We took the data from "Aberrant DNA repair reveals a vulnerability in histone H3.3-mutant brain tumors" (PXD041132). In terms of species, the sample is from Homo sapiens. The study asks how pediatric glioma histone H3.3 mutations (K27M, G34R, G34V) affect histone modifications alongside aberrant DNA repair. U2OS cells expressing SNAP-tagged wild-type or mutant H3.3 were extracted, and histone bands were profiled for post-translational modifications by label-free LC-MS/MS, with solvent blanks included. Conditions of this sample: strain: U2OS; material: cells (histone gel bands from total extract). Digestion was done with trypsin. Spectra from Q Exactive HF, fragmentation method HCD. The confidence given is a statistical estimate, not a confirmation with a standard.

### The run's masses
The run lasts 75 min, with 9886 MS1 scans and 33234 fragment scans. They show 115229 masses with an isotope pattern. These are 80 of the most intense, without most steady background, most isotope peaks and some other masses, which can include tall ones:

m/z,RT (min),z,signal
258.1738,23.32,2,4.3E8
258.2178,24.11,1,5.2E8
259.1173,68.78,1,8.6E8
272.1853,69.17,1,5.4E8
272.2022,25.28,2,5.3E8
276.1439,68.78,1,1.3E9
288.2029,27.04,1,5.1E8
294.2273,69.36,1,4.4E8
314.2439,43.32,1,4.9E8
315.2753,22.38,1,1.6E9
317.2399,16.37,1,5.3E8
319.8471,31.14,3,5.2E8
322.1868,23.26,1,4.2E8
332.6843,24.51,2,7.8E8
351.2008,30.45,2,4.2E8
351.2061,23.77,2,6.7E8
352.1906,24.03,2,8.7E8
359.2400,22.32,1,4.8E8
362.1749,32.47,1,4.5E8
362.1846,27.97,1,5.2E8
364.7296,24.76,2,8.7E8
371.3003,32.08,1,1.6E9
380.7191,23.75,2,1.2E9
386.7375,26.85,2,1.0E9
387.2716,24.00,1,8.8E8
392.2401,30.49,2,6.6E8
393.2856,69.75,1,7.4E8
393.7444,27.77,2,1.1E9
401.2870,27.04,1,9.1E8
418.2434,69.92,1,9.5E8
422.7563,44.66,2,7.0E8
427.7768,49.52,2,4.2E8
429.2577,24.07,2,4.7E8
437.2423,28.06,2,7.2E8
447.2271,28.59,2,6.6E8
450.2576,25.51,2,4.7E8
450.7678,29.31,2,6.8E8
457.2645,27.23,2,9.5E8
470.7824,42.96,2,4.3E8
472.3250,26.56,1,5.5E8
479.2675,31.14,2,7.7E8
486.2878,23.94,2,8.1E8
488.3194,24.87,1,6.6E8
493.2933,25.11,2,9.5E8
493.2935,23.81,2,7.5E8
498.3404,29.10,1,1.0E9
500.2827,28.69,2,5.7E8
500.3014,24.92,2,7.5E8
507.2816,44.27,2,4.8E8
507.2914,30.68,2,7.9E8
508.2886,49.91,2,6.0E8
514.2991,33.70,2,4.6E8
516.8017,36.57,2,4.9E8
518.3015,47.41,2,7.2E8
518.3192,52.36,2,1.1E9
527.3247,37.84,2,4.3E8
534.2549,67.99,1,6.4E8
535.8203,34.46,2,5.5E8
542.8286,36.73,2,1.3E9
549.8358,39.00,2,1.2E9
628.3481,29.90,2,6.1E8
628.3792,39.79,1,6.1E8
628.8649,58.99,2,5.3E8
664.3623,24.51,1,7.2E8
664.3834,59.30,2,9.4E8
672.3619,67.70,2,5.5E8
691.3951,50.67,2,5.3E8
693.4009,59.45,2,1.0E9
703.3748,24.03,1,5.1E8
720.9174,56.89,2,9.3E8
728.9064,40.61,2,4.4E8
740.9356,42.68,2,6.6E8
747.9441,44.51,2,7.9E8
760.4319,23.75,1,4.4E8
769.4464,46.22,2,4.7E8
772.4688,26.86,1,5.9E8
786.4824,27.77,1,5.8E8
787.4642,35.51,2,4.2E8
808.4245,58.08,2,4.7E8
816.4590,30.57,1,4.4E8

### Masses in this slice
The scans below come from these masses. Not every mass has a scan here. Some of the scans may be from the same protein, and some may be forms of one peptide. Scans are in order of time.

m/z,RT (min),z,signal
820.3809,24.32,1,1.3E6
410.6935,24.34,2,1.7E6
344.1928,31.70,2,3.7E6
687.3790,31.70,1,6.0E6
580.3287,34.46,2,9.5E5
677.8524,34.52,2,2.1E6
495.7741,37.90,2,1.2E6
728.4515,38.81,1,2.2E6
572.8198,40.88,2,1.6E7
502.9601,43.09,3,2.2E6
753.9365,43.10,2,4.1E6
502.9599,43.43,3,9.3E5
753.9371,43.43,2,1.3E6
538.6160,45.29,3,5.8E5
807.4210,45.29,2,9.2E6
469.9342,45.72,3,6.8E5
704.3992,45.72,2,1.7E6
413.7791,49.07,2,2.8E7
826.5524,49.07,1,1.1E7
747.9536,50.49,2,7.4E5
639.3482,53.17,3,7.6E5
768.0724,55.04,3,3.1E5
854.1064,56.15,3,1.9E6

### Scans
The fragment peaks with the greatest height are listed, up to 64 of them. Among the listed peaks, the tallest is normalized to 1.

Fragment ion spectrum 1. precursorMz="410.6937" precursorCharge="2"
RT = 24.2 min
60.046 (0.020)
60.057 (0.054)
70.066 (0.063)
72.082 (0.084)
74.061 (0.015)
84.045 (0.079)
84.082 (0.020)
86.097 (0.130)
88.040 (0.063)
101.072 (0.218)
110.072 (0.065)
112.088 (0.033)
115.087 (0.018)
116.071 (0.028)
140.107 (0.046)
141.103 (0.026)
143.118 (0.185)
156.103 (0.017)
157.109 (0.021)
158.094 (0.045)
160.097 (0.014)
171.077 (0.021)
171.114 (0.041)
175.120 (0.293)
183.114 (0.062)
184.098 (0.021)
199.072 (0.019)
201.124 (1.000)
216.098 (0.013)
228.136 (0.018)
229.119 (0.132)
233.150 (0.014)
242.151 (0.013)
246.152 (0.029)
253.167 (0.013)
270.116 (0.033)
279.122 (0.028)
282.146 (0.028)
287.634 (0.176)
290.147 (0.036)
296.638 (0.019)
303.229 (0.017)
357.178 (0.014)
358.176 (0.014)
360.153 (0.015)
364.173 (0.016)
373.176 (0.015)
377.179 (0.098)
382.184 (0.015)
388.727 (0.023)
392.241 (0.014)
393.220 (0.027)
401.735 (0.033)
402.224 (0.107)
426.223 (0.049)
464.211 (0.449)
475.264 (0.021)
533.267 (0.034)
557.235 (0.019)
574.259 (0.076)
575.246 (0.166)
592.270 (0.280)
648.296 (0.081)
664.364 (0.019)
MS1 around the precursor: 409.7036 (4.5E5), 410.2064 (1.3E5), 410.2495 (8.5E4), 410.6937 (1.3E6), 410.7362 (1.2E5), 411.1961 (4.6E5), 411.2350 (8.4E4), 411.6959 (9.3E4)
Best candidate: DLQSSDR [95%]
Protein: Glucose-6-phosphate 1-dehydrogenase (G6PD, P11413)
Fragment matches:
60.046	imm. S
84.045	imm. Q-NH3
86.097	imm. L/I
88.040	a1
101.072	imm. Q
112.088	imm. R-NH3
157.109	y1-H2O
158.094	y1-NH3
175.120	y1
201.124	a2
216.098	int. QS
229.119	b2
242.151	int. LQ
287.634	y5-H2O^2
290.147	y2
296.638	y5^2
357.178	b3
360.153	y3-NH3
377.179	y3
464.211	y4
574.259	y5-H2O
575.246	y5-NH3
592.270	y5

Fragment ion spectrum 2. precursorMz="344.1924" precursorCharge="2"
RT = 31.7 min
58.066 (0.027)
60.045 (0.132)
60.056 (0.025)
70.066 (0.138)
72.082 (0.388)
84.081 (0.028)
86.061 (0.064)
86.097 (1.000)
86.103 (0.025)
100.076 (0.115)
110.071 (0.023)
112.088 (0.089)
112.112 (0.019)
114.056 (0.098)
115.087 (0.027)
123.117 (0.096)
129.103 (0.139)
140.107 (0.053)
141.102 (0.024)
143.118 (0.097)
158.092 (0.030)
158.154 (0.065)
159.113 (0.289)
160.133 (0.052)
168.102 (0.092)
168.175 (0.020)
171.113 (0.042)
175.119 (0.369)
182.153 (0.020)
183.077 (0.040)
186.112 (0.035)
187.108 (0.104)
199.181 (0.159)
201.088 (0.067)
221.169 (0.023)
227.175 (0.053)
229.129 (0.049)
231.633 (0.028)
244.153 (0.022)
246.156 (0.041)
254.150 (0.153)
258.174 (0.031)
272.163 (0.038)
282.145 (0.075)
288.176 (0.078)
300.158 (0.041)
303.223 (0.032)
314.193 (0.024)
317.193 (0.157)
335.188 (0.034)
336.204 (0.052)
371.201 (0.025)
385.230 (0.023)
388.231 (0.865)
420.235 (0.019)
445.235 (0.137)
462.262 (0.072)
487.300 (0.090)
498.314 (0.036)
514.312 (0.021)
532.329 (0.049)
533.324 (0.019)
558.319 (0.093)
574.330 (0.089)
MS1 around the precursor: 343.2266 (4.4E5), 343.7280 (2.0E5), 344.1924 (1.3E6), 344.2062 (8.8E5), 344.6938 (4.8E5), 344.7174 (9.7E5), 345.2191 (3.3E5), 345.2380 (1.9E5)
Best candidate: [Acetyl]-ASVAAAR [99%]
Protein: tRNA dimethylallyltransferase (TRIT1, Q9H3H1)
Fragment matches:
60.045	imm. S
72.082	imm. V
86.061	a1
112.088	imm. R-NH3
114.056	b1
158.092	y1-NH3
175.119	y1
183.077	b2-H2O
201.088	b2
229.129	y2-NH3
244.153	y5^2
246.156	y2
272.163	a3
282.145	b3-H2O
300.158	b3
317.193	y3
335.188	parent-H2O^2
371.201	y4-NH3
388.231	y4
487.300	y5
574.330	y6

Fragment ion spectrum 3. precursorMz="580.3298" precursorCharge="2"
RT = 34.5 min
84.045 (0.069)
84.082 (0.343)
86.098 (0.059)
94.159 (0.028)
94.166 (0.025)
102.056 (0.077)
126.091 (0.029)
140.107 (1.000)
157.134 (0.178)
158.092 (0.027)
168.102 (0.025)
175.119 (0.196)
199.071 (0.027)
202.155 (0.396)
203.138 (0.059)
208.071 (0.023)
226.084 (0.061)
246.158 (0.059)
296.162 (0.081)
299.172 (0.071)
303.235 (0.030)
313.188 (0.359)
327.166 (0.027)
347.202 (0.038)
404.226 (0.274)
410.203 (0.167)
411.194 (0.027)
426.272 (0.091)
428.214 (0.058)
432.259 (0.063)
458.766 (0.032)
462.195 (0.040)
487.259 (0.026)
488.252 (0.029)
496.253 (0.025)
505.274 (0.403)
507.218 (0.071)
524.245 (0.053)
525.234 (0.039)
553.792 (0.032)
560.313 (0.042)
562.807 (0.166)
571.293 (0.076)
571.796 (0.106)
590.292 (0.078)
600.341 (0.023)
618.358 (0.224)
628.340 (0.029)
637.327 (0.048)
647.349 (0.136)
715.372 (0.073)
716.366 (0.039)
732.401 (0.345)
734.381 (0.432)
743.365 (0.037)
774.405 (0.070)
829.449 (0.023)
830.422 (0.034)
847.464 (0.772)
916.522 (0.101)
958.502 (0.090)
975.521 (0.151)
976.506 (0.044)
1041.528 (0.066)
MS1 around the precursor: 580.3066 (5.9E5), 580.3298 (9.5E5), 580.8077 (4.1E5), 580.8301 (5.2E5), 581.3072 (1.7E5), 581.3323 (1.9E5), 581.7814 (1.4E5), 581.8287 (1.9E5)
Best candidate: K[Propionyl]QLSSQGTVR [90%]
Protein: E3 ubiquitin-protein ligase makorin-2 (MKRN2, Q9H000)
Fragment matches:
84.045	imm. Q-NH3
86.098	imm. L/I
157.134	a1
158.092	y1-NH3
175.119	y1
296.162	b2-NH3
313.188	b2
426.272	b3
432.259	y4
560.313	y5
600.341	b5
647.349	y6
716.366	y7-H2O
734.381	y7
829.449	y8-H2O
847.464	y8
958.502	y9-NH3
975.521	y9

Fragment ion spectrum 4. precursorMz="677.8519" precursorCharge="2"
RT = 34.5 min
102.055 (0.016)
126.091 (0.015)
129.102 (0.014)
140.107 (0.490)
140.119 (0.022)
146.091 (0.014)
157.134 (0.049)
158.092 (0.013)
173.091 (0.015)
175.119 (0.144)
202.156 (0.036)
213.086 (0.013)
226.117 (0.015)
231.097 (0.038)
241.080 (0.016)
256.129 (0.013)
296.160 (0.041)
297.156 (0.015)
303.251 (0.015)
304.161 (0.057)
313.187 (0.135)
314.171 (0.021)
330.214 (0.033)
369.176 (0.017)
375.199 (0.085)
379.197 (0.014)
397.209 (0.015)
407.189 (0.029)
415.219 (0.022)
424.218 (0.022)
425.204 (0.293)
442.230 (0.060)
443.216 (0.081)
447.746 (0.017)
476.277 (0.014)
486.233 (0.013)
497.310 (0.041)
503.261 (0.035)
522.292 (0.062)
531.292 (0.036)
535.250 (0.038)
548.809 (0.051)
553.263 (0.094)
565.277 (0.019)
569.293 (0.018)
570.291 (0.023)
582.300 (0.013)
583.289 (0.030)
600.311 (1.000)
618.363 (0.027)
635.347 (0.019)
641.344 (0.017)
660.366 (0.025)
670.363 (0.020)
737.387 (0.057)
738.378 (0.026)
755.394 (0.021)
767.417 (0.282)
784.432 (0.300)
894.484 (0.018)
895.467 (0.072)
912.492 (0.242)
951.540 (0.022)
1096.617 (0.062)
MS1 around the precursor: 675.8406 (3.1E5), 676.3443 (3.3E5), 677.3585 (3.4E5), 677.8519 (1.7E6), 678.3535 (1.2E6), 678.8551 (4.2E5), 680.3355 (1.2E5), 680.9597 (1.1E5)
Best candidate: EEK[Propionyl]QK[Propionyl]PQAER [90%]
Protein: Elongation factor 1-gamma (EEF1G, P26641)
Fragment matches:
102.055	a1
158.092	y1-NH3
175.119	y1
226.117	int. PQ
231.097	a2
241.080	b2-H2O
296.160	int. EK[Propionyl]-H2O
297.156	int. PQA
304.161	y2
313.187	int. K[Propionyl]Q
314.171	int. EK[Propionyl]
375.199	y3
415.219	a3
424.218	int. EK[Propionyl]Q-H2O
425.204	b3-H2O
442.230	int. EK[Propionyl]Q
443.216	b3
447.746	y7-H2O^2
486.233	y4-NH3
497.310	int. K[Propionyl]QK[Propionyl]
503.261	y4
548.809	y8^2
553.263	b4-H2O
582.300	y5-H2O
583.289	y5-NH3
600.311	y5
737.387	b5-H2O
755.394	b5
784.432	y6
894.484	y7-H2O
895.467	y7-NH3
912.492	y7
1096.617	y8

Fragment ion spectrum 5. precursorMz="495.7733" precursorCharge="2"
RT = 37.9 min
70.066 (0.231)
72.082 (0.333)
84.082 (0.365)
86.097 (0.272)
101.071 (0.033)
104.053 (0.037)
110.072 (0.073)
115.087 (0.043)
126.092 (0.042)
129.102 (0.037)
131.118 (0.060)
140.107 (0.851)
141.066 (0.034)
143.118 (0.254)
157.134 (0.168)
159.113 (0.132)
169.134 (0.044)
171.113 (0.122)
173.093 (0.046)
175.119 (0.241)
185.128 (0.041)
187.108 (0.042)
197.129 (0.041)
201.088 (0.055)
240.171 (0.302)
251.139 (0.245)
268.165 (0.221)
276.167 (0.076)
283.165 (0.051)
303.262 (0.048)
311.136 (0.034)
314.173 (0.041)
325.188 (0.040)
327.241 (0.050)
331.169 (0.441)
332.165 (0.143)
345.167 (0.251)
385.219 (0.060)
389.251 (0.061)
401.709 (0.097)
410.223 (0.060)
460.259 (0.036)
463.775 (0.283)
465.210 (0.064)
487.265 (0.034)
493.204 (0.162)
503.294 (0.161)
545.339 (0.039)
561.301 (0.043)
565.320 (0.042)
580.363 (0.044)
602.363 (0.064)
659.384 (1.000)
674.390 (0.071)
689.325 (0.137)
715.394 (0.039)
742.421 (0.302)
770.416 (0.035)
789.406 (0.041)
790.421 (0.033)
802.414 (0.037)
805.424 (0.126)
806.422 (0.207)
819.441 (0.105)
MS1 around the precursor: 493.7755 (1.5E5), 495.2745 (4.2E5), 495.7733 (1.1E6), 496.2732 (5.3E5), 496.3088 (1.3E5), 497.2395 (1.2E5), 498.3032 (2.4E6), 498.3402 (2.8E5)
Best candidate: [Acetyl]-M[Oxidation]AKVNITR [90%]
Protein: WD and tetratricopeptide repeats protein 1 (WDTC1, Q8N5D0)
Fragment matches:
72.082	imm. V
84.082	imm. K-NH3
86.097	imm. L/I
104.053	imm. M
175.119	y1
276.167	y2
325.188	b3-CH4SO
389.251	y3
463.775	parent-CH4SO^2
487.265	parent-NH3^2
503.294	y4
602.363	y5

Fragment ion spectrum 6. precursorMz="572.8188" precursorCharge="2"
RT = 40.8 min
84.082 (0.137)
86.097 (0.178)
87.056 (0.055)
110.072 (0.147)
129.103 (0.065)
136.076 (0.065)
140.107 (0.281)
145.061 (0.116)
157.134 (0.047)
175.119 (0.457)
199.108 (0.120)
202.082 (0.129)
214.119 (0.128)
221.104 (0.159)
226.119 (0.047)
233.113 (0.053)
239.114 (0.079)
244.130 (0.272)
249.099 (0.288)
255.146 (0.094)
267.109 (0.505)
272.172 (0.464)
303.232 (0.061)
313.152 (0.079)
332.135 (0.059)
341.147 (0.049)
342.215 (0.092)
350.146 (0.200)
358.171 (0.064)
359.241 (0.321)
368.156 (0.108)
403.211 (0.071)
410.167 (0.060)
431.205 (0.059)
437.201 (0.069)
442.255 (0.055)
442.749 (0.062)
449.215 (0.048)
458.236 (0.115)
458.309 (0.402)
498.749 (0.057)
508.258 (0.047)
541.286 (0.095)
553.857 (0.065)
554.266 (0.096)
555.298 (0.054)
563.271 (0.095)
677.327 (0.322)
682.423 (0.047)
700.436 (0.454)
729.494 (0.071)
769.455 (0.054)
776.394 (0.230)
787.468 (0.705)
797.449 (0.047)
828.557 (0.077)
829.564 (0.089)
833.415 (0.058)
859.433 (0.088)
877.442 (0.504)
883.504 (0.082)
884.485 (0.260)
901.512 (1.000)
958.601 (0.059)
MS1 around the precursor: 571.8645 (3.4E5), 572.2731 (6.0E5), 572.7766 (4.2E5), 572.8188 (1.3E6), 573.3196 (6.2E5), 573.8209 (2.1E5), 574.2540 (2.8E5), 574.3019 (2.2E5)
Best candidate: SGVNSELVK[Propionyl]R [90%]
Protein: Protein DEK (DEK, P35659)
Fragment matches:
86.097	imm. L/I
87.056	imm. N
145.061	b2
175.119	y1
202.082	int. NS
214.119	int. VN
226.119	b3-H2O
244.130	b3
341.147	b4-NH3
342.215	y2-NH3
358.171	b4
359.241	y2
442.255	y7-H2O^2
442.749	y7-NH3^2
458.309	y3
682.423	y5-H2O
700.436	y5
769.455	y6-H2O
787.468	y6
883.504	y7-H2O
884.485	y7-NH3
901.512	y7

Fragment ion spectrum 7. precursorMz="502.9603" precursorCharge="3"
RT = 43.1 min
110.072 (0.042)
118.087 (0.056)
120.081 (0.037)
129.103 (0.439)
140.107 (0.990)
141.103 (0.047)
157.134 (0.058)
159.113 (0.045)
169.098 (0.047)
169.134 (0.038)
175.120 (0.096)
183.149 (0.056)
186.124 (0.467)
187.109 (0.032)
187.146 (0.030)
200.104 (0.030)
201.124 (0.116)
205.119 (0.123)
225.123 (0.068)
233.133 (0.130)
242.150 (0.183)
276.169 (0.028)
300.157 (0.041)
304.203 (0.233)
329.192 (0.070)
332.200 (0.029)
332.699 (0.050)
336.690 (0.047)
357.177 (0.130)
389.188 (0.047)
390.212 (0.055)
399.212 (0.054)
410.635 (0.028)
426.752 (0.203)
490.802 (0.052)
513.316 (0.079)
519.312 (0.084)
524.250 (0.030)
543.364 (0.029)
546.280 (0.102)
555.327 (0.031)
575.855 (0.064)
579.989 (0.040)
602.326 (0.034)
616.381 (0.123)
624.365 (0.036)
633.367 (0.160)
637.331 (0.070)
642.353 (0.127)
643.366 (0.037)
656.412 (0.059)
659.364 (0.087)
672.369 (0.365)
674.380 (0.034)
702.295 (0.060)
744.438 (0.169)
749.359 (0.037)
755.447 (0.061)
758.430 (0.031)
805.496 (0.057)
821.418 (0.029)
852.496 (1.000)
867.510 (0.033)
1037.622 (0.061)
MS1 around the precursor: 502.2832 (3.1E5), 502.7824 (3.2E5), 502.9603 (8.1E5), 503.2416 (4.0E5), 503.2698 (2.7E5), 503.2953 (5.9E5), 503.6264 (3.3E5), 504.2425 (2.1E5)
Best candidate: GK[Propionyl]DIGKPIEK[Propionyl]GPR [90%]
Protein: Endothelial differentiation-related factor 1 (EDF1, O60869)
Fragment matches:
175.120	y1
225.123	b2-NH3
242.150	b2
329.192	y3
357.177	b3
426.752	y7^2
490.802	y8^2
513.316	y4
519.312	y9^2
575.855	y10^2
624.365	y11-H2O^2
633.367	y11^2
642.353	y5
755.447	y6
852.496	y7
1037.622	y9

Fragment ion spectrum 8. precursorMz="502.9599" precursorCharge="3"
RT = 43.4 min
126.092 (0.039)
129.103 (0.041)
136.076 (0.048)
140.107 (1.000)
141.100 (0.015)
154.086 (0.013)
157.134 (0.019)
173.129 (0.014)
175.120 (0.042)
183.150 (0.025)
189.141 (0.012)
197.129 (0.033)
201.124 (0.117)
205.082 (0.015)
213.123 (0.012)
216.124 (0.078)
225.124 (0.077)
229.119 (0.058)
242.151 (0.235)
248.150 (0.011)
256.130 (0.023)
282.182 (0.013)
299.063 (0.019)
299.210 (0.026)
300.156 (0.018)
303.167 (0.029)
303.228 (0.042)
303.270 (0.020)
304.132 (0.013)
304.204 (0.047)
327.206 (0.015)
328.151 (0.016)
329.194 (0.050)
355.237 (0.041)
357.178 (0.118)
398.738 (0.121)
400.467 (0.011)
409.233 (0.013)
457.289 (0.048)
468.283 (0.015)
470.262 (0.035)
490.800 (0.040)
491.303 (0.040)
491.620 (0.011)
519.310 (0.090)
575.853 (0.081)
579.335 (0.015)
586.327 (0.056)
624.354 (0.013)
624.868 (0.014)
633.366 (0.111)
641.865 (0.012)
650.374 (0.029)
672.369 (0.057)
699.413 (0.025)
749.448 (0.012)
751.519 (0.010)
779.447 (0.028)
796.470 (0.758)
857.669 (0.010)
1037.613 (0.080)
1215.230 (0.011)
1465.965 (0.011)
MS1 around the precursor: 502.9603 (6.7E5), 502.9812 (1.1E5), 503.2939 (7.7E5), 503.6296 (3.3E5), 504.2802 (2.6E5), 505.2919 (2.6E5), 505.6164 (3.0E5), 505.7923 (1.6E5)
The same precursor as scan 7 and at about the same time. A modification may sit on another residue here, which would move the fragments between the two sites. The peaks in common include scan 7's b3, y1, y3, y8^2, y9, y9^2, y10^2 and y11^2.
Best candidate: GK[Propionyl]DIGK[Propionyl]PIEKGPR [90%]
Protein: Endothelial differentiation-related factor 1 (EDF1, O60869)
Fragment matches:
175.120	y1
201.124	int. DI-CO
225.124	b2-NH3
229.119	int. DI
242.151	b2
282.182	int. K[Propionyl]P
300.156	int. K[Propionyl]D
329.194	y3
355.237	int. IGK[Propionyl]
357.178	b3
398.738	y7^2
457.289	y4
468.283	int. PIEK
470.262	b4
490.800	y8^2
491.303	y8^2 13C
519.310	y9^2
575.853	y10^2
586.327	y5
633.366	y11^2
699.413	y6
779.447	y7-NH3
796.470	y7
1037.613	y9

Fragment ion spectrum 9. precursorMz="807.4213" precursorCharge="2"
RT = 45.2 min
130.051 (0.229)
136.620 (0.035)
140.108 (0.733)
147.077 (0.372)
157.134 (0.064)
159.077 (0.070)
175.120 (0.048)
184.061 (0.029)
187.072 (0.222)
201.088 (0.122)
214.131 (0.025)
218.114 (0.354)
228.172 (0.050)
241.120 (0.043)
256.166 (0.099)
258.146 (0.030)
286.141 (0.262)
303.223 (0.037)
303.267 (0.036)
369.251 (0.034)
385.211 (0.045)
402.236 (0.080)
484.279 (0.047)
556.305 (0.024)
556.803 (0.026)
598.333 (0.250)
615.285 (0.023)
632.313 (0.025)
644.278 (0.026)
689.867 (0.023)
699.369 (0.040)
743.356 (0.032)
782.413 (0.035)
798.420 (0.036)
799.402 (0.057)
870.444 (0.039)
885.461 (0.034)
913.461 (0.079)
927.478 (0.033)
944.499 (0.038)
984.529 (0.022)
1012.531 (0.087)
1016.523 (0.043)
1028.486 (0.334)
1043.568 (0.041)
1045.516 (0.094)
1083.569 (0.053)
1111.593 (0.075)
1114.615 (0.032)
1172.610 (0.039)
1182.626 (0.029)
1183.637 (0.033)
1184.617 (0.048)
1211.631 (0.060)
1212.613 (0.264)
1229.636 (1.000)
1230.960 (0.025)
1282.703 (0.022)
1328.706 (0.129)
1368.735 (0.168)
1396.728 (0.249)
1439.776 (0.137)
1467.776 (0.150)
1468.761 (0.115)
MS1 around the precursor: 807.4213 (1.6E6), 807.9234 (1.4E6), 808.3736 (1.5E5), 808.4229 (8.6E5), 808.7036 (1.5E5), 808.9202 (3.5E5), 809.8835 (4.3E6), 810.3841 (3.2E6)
Best candidate: DAVVGRPSMDK[Propionyl]K[Propionyl]AQ [90%]
Protein: Atlastin-3 (ATL3, Q6DD88)
Fragment matches:
130.051	y1-NH3
147.077	y1
159.077	a2
187.072	b2
201.088	y2-NH3
214.131	int. GR
218.114	y2
228.172	int. K[Propionyl]A-CO
256.166	int. K[Propionyl]A
258.146	a3
286.141	b3
369.251	int. K[Propionyl]K[Propionyl]
385.211	b4
402.236	y3
484.279	int. DK[Propionyl]K[Propionyl]
598.333	b6
615.285	int. PSMDK[Propionyl]
689.867	b12-H2O^2
782.413	b8
798.420	parent-H2O^2
799.402	int. PSMDK[Propionyl]K[Propionyl]
885.461	a9
913.461	b9
1028.486	b10
1172.610	y9
1184.617	a11
1211.631	y10-H2O
1212.613	b11
1229.636	y10
1328.706	y11
1368.735	a12
1396.728	b12
1439.776	a13
1467.776	b13

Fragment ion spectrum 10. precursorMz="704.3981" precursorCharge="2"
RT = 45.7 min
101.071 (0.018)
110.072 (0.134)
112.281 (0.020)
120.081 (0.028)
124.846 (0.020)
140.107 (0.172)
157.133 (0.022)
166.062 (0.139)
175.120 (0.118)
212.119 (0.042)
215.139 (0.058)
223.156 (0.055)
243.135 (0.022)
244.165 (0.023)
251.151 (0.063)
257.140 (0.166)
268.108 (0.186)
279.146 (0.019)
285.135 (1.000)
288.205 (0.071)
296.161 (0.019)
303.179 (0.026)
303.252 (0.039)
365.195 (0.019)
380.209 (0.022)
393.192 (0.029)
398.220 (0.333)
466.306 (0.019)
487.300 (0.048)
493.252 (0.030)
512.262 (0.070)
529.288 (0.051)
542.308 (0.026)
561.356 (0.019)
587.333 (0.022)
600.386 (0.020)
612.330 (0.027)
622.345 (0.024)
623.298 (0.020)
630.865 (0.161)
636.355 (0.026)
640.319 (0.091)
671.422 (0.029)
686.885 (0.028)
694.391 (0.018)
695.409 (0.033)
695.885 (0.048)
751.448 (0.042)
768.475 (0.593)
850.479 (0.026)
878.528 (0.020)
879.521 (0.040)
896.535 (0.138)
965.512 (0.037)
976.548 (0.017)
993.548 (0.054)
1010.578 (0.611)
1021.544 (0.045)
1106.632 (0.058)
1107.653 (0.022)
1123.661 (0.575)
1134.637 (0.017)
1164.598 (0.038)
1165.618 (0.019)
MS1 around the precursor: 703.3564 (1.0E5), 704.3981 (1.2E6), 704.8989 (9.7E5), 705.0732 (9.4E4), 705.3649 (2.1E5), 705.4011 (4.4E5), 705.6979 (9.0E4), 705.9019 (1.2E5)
Best candidate: FHINQPALK[Propionyl]QR [90%]
Protein: Outer mitochondrial transmembrane helix translocase (ATAD1, Q8NBU5)
Fragment matches:
101.071	imm. Q
110.072	imm. H
120.081	imm. F
175.120	y1
223.156	int. HI-CO
251.151	int. HI
257.140	a2
285.135	b2
303.179	y2
365.195	int. HIN
380.209	b3-H2O
398.220	b3
466.306	int. PALK[Propionyl]
487.300	y3
493.252	int. HINQ
512.262	b4
600.386	y4
612.330	a5
622.345	y10-NH3^2
623.298	b5-NH3
630.865	y10^2
640.319	b5
671.422	y5
695.885	parent-NH3^2
751.448	y6-NH3
768.475	y6
896.535	y7
993.548	y8-NH3
1010.578	y8
1106.632	y9-NH3
1123.661	y9

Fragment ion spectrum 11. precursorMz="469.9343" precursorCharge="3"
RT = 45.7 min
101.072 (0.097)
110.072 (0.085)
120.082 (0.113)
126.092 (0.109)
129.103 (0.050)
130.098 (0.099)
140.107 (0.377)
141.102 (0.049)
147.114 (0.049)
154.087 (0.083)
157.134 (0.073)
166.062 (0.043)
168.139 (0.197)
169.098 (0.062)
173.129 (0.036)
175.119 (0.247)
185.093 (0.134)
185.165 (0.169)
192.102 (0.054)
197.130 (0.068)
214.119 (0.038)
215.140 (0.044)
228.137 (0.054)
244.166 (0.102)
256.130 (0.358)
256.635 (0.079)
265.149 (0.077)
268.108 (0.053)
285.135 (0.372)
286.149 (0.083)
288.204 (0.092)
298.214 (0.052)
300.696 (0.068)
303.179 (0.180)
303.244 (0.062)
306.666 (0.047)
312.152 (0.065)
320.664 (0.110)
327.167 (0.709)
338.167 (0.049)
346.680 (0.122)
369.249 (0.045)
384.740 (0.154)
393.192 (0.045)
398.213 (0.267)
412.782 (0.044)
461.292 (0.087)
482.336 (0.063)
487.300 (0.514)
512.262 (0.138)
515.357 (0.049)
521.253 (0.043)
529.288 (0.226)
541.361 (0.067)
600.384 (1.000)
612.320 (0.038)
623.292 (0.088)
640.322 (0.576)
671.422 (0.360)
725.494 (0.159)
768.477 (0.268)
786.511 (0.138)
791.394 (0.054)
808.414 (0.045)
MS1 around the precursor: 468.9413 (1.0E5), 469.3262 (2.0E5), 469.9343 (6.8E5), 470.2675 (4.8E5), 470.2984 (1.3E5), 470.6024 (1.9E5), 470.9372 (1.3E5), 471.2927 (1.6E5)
The same neutral mass as scan 10, at another charge and at about the same time. Shared peaks include scan 10's b4, b5, y1, y2, y3, y4, y5 and y6.
Best candidate: FHINQPALK[Propionyl]QR [90%]
Protein: Outer mitochondrial transmembrane helix translocase (ATAD1, Q8NBU5)
Fragment matches:
101.072	imm. Q
110.072	imm. H
120.082	imm. F
141.102	int. PA-CO
169.098	int. PA
175.119	y1
228.137	int. IN
256.635	b4^2
285.135	b2
286.149	y2-NH3
298.214	int. LK[Propionyl]
300.696	y4^2
303.179	y2
312.152	b5-NH3^2
320.664	b5^2
369.249	int. ALK[Propionyl]
384.740	y6^2
487.300	y3
512.262	b4
600.384	y4
623.292	b5-NH3
640.322	b5
671.422	y5
768.477	y6
808.414	b7

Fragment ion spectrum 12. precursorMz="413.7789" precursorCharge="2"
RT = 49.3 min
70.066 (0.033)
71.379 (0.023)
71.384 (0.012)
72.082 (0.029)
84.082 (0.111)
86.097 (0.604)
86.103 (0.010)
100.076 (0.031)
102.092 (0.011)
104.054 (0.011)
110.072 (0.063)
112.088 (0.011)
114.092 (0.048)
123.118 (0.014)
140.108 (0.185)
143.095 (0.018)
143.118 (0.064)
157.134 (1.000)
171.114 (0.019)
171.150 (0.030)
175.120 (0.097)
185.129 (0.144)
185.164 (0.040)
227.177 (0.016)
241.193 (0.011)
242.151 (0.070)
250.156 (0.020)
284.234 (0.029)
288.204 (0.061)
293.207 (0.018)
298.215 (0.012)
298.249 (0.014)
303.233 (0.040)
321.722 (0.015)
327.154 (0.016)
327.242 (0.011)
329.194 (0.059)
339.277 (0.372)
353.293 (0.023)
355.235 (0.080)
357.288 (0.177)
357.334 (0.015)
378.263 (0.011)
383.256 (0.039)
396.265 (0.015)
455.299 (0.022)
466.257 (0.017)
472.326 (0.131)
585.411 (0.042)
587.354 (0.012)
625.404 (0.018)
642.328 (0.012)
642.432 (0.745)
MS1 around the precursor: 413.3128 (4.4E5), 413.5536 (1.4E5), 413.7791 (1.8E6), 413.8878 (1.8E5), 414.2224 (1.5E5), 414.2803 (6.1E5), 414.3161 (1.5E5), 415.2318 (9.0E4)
Best candidate: AIGLK[Propionyl]LR [90%]
Protein: Endothelial differentiation-related factor 1 (EDF1, O60869) (or a close relative)
Fragment matches:
86.097	imm. L/I
112.088	imm. R-NH3
143.118	int. IG-CO
157.134	a2
171.114	int. IG
175.120	y1
185.129	b2
242.151	b3
288.204	y2
293.207	y4^2
298.215	int. LK[Propionyl]
321.722	y5^2
327.242	a4
355.235	b4
378.263	y6^2
455.299	y3-NH3
472.326	y3
585.411	y4
625.404	y5-NH3
642.432	y5

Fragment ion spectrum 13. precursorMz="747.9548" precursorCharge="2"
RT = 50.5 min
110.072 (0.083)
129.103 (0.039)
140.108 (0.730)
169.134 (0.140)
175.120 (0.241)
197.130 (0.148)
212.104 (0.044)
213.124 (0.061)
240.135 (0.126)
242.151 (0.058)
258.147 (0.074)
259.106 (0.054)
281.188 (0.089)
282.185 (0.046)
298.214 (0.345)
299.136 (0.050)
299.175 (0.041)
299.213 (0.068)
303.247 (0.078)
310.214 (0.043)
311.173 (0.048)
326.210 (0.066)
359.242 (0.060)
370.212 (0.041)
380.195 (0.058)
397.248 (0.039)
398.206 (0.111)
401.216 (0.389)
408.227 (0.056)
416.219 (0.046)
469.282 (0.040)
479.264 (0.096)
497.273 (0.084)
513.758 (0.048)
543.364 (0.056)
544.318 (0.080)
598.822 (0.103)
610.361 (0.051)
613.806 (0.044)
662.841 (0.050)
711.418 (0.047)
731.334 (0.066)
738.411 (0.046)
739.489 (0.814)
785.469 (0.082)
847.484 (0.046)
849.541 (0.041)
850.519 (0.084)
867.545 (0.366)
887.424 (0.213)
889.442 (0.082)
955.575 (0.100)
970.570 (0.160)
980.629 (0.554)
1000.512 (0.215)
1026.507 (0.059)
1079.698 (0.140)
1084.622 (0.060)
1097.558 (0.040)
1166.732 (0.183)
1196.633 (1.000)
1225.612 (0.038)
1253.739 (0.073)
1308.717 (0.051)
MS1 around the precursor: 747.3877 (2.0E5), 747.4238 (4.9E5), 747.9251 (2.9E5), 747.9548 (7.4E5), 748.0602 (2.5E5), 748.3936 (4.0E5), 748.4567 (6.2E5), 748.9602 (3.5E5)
Best candidate: VGTASVLQPVK[Propionyl]K[Propionyl]R [90%]
Protein: Transcriptional regulator QRICH1 (QRICH1, Q2TAL8)
Fragment matches:
129.103	a2
175.120	y1
240.135	b3-H2O
258.147	b3
311.173	b4-H2O
359.242	y2
398.206	b5-H2O
416.219	b5
497.273	b6-H2O
543.364	y3
610.361	b7-H2O
738.411	b8-H2O
739.489	y5
850.519	y6-NH3
867.545	y6
980.629	y7
1079.698	y8
1166.732	y9

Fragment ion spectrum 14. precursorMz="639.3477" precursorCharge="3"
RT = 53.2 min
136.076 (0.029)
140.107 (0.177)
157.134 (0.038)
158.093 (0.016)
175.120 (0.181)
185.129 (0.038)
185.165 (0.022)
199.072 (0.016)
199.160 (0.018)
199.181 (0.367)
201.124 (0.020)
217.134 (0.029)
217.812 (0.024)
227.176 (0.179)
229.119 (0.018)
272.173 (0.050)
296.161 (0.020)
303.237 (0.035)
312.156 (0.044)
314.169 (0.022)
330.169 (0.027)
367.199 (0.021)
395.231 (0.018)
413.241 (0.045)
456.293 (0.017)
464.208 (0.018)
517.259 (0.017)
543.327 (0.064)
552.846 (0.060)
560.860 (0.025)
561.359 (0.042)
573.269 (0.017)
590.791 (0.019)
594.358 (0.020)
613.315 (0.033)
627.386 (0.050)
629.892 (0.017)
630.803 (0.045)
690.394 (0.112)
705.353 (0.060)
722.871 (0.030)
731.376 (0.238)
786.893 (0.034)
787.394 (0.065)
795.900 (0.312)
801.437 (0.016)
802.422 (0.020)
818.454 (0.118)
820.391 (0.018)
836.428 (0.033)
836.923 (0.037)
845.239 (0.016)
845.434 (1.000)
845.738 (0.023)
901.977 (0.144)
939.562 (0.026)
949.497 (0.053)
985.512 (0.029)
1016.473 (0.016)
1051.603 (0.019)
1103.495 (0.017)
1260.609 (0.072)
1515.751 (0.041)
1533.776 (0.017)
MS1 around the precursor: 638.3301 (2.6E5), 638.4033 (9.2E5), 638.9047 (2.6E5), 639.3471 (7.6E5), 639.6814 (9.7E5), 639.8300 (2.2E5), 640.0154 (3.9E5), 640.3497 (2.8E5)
Best candidate: IIVEK[Propionyl]PFGRDLQSSDR [90%]
Protein: Glucose-6-phosphate 1-dehydrogenase (G6PD, P11413)
Fragment matches:
158.093	y1-NH3
175.120	y1
199.181	a2
201.124	int. VE-CO
227.176	b2
229.119	int. VE
296.161	int. EK[Propionyl]-H2O
314.169	int. EK[Propionyl]
395.231	int. VEK[Propionyl]-H2O
413.241	int. VEK[Propionyl]
464.208	y4
517.259	y9^2
590.791	y10^2
630.803	y11-NH3^2
705.353	y6
722.871	y12-NH3^2
731.376	y12^2
786.893	y13-H2O^2
787.394	y13-NH3^2
795.900	y13^2
836.428	y14-H2O^2
836.923	y14-NH3^2
845.434	y14^2
901.977	y15^2
1016.473	y9-NH3
1260.609	y11-NH3

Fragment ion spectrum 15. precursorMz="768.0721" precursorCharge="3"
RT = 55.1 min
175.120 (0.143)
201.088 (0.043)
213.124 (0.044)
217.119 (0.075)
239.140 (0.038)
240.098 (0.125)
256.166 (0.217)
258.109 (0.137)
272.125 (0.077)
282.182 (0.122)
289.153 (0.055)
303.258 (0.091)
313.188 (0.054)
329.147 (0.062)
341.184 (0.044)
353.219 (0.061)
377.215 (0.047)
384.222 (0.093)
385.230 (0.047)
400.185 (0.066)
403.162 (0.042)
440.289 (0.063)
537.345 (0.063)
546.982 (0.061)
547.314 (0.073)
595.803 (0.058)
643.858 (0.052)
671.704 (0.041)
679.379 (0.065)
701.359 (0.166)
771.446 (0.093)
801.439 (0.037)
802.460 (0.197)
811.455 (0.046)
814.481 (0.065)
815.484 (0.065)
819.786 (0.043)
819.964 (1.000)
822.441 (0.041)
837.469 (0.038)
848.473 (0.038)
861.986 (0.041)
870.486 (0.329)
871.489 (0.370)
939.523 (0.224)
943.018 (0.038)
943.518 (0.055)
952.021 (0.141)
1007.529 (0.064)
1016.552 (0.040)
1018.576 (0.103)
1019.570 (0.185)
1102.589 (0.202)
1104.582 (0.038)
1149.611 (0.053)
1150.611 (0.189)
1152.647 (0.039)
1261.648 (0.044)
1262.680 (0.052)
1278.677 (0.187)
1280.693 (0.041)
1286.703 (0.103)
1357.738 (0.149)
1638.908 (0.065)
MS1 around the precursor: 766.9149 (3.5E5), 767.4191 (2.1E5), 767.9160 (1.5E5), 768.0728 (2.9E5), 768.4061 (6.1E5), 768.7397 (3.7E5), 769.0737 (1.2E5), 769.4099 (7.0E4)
Best candidate: AAEQYTPK[Propionyl]AK[Propionyl]YHGNVMLLR [90%]
Protein: Fatty acid synthase (FASN, P49327)
Fragment matches:
175.120	y1
201.088	int. AE
240.098	int. EQ-H2O
256.166	int. K[Propionyl]A
258.109	int. EQ
272.125	b3
282.182	int. PK[Propionyl]
329.147	int. AEQ
353.219	int. PK[Propionyl]A
400.185	b4
440.289	int. K[Propionyl]AK[Propionyl]
537.345	int. PK[Propionyl]AK[Propionyl]
643.858	y10^2
679.379	y11^2
771.446	y12^2
802.460	y7
811.455	y13-NH3^2
819.964	y13^2
837.469	int. PK[Propionyl]AK[Propionyl]YH
861.986	y14-NH3^2
870.486	y14^2
939.523	y8
943.018	y15-H2O^2
943.518	y15-NH3^2
952.021	y15^2
1007.529	y16-NH3^2
1102.589	y9
1286.703	y10
1357.738	y11
1638.908	y13

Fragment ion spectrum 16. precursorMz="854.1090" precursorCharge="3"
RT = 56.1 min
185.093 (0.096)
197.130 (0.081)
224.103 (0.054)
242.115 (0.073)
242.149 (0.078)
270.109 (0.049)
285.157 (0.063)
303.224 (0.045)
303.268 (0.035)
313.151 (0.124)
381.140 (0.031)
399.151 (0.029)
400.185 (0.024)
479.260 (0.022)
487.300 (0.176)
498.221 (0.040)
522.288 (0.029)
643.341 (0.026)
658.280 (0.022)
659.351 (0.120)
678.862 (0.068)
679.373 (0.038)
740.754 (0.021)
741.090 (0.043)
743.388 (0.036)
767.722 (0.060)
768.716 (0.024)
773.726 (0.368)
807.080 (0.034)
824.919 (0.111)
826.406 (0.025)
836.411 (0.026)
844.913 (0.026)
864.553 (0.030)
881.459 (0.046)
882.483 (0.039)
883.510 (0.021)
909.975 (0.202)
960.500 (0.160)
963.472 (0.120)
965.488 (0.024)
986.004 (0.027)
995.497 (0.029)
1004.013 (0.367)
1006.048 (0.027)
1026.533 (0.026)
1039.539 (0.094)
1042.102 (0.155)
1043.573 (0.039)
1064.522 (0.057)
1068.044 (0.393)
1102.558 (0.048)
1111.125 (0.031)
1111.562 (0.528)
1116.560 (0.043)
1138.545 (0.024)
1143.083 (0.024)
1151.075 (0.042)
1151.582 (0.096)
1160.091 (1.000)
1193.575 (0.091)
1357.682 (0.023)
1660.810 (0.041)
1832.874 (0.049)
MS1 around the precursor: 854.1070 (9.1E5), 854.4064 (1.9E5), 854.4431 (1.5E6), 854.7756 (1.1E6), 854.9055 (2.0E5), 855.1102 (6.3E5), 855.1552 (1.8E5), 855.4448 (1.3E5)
Best candidate: AAVPSGASTGIYEALELRDGDK[Propionyl]QR [90%]
Protein: Gamma-enolase (ENO2, P09104)
Fragment matches:
185.093	int. PS
197.130	int. VP
224.103	int. PSG-H2O
242.115	int. PSG
242.149	b3
313.151	int. PSGA
400.185	int. PSGAS
487.300	y3
522.288	y8^2
643.341	y10^2
659.351	y5
678.862	y11^2
743.388	y12^2
773.726	y21^3
824.919	y13^2
881.459	y14^2
909.975	y15^2
960.500	y16^2
995.497	y17-NH3^2
1004.013	y17^2
1026.533	y8-NH3
1039.539	y18^2
1043.573	y8
1068.044	y19^2
1102.558	y20-H2O^2
1111.562	y20^2
1151.075	y21-H2O^2
1151.582	y21-NH3^2
1160.091	y21^2
1193.575	b23^2

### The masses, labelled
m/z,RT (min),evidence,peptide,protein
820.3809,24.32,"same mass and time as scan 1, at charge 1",DLQSSDR,G6PD
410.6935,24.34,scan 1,DLQSSDR,G6PD
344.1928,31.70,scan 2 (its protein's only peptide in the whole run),[Acetyl]-ASVAAAR,TRIT1 (rests on one peptide)
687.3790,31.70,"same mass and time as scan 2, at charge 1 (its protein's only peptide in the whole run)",[Acetyl]-ASVAAAR,TRIT1 (rests on one peptide)
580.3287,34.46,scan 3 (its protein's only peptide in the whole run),K[Propionyl]QLSSQGTVR,MKRN2 (rests on one peptide)
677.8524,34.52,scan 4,EEK[Propionyl]QK[Propionyl]PQAER,EEF1G
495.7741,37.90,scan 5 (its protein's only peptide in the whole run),[Acetyl]-M[Oxidation]AKVNITR,WDTC1 (rests on one peptide)
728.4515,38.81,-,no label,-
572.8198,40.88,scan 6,SGVNSELVK[Propionyl]R,DEK
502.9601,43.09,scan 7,GK[Propionyl]DIGKPIEK[Propionyl]GPR,EDF1
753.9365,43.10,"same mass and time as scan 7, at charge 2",GK[Propionyl]DIGKPIEK[Propionyl]GPR,EDF1
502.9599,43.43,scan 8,GK[Propionyl]DIGK[Propionyl]PIEKGPR,EDF1
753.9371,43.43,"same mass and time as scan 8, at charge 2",GK[Propionyl]DIGK[Propionyl]PIEKGPR,EDF1
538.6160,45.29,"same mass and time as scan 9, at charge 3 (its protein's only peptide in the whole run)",DAVVGRPSMDK[Propionyl]K[Propionyl]AQ,ATL3 (rests on one peptide)
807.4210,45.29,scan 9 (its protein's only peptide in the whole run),DAVVGRPSMDK[Propionyl]K[Propionyl]AQ,ATL3 (rests on one peptide)
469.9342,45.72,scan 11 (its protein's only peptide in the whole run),FHINQPALK[Propionyl]QR,ATAD1 (rests on one peptide)
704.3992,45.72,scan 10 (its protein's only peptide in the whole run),FHINQPALK[Propionyl]QR,ATAD1 (rests on one peptide)
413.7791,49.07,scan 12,AIGLK[Propionyl]LR,EDF1 (or a close relative)
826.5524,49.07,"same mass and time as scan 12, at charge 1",AIGLK[Propionyl]LR,EDF1 (or a close relative)
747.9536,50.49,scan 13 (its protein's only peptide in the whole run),VGTASVLQPVK[Propionyl]K[Propionyl]R,QRICH1 (rests on one peptide)
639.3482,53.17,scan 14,IIVEK[Propionyl]PFGRDLQSSDR,G6PD
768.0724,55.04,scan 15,AAEQYTPK[Propionyl]AK[Propionyl]YHGNVMLLR,FASN
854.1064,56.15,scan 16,AAVPSGASTGIYEALELRDGDK[Propionyl]QR,ENO2

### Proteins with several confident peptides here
- Scans 1 and 14: 2 peptides of Glucose-6-phosphate 1-dehydrogenase (G6PD, P11413). These scans cover residues 167-182 of its 515 residues.
- Scans 7, 8 and 12: 2 peptides of Endothelial differentiation-related factor 1 (EDF1, O60869). These scans cover residues 127-146 of its 148 residues. 1 of the peptides could also come from a close relative.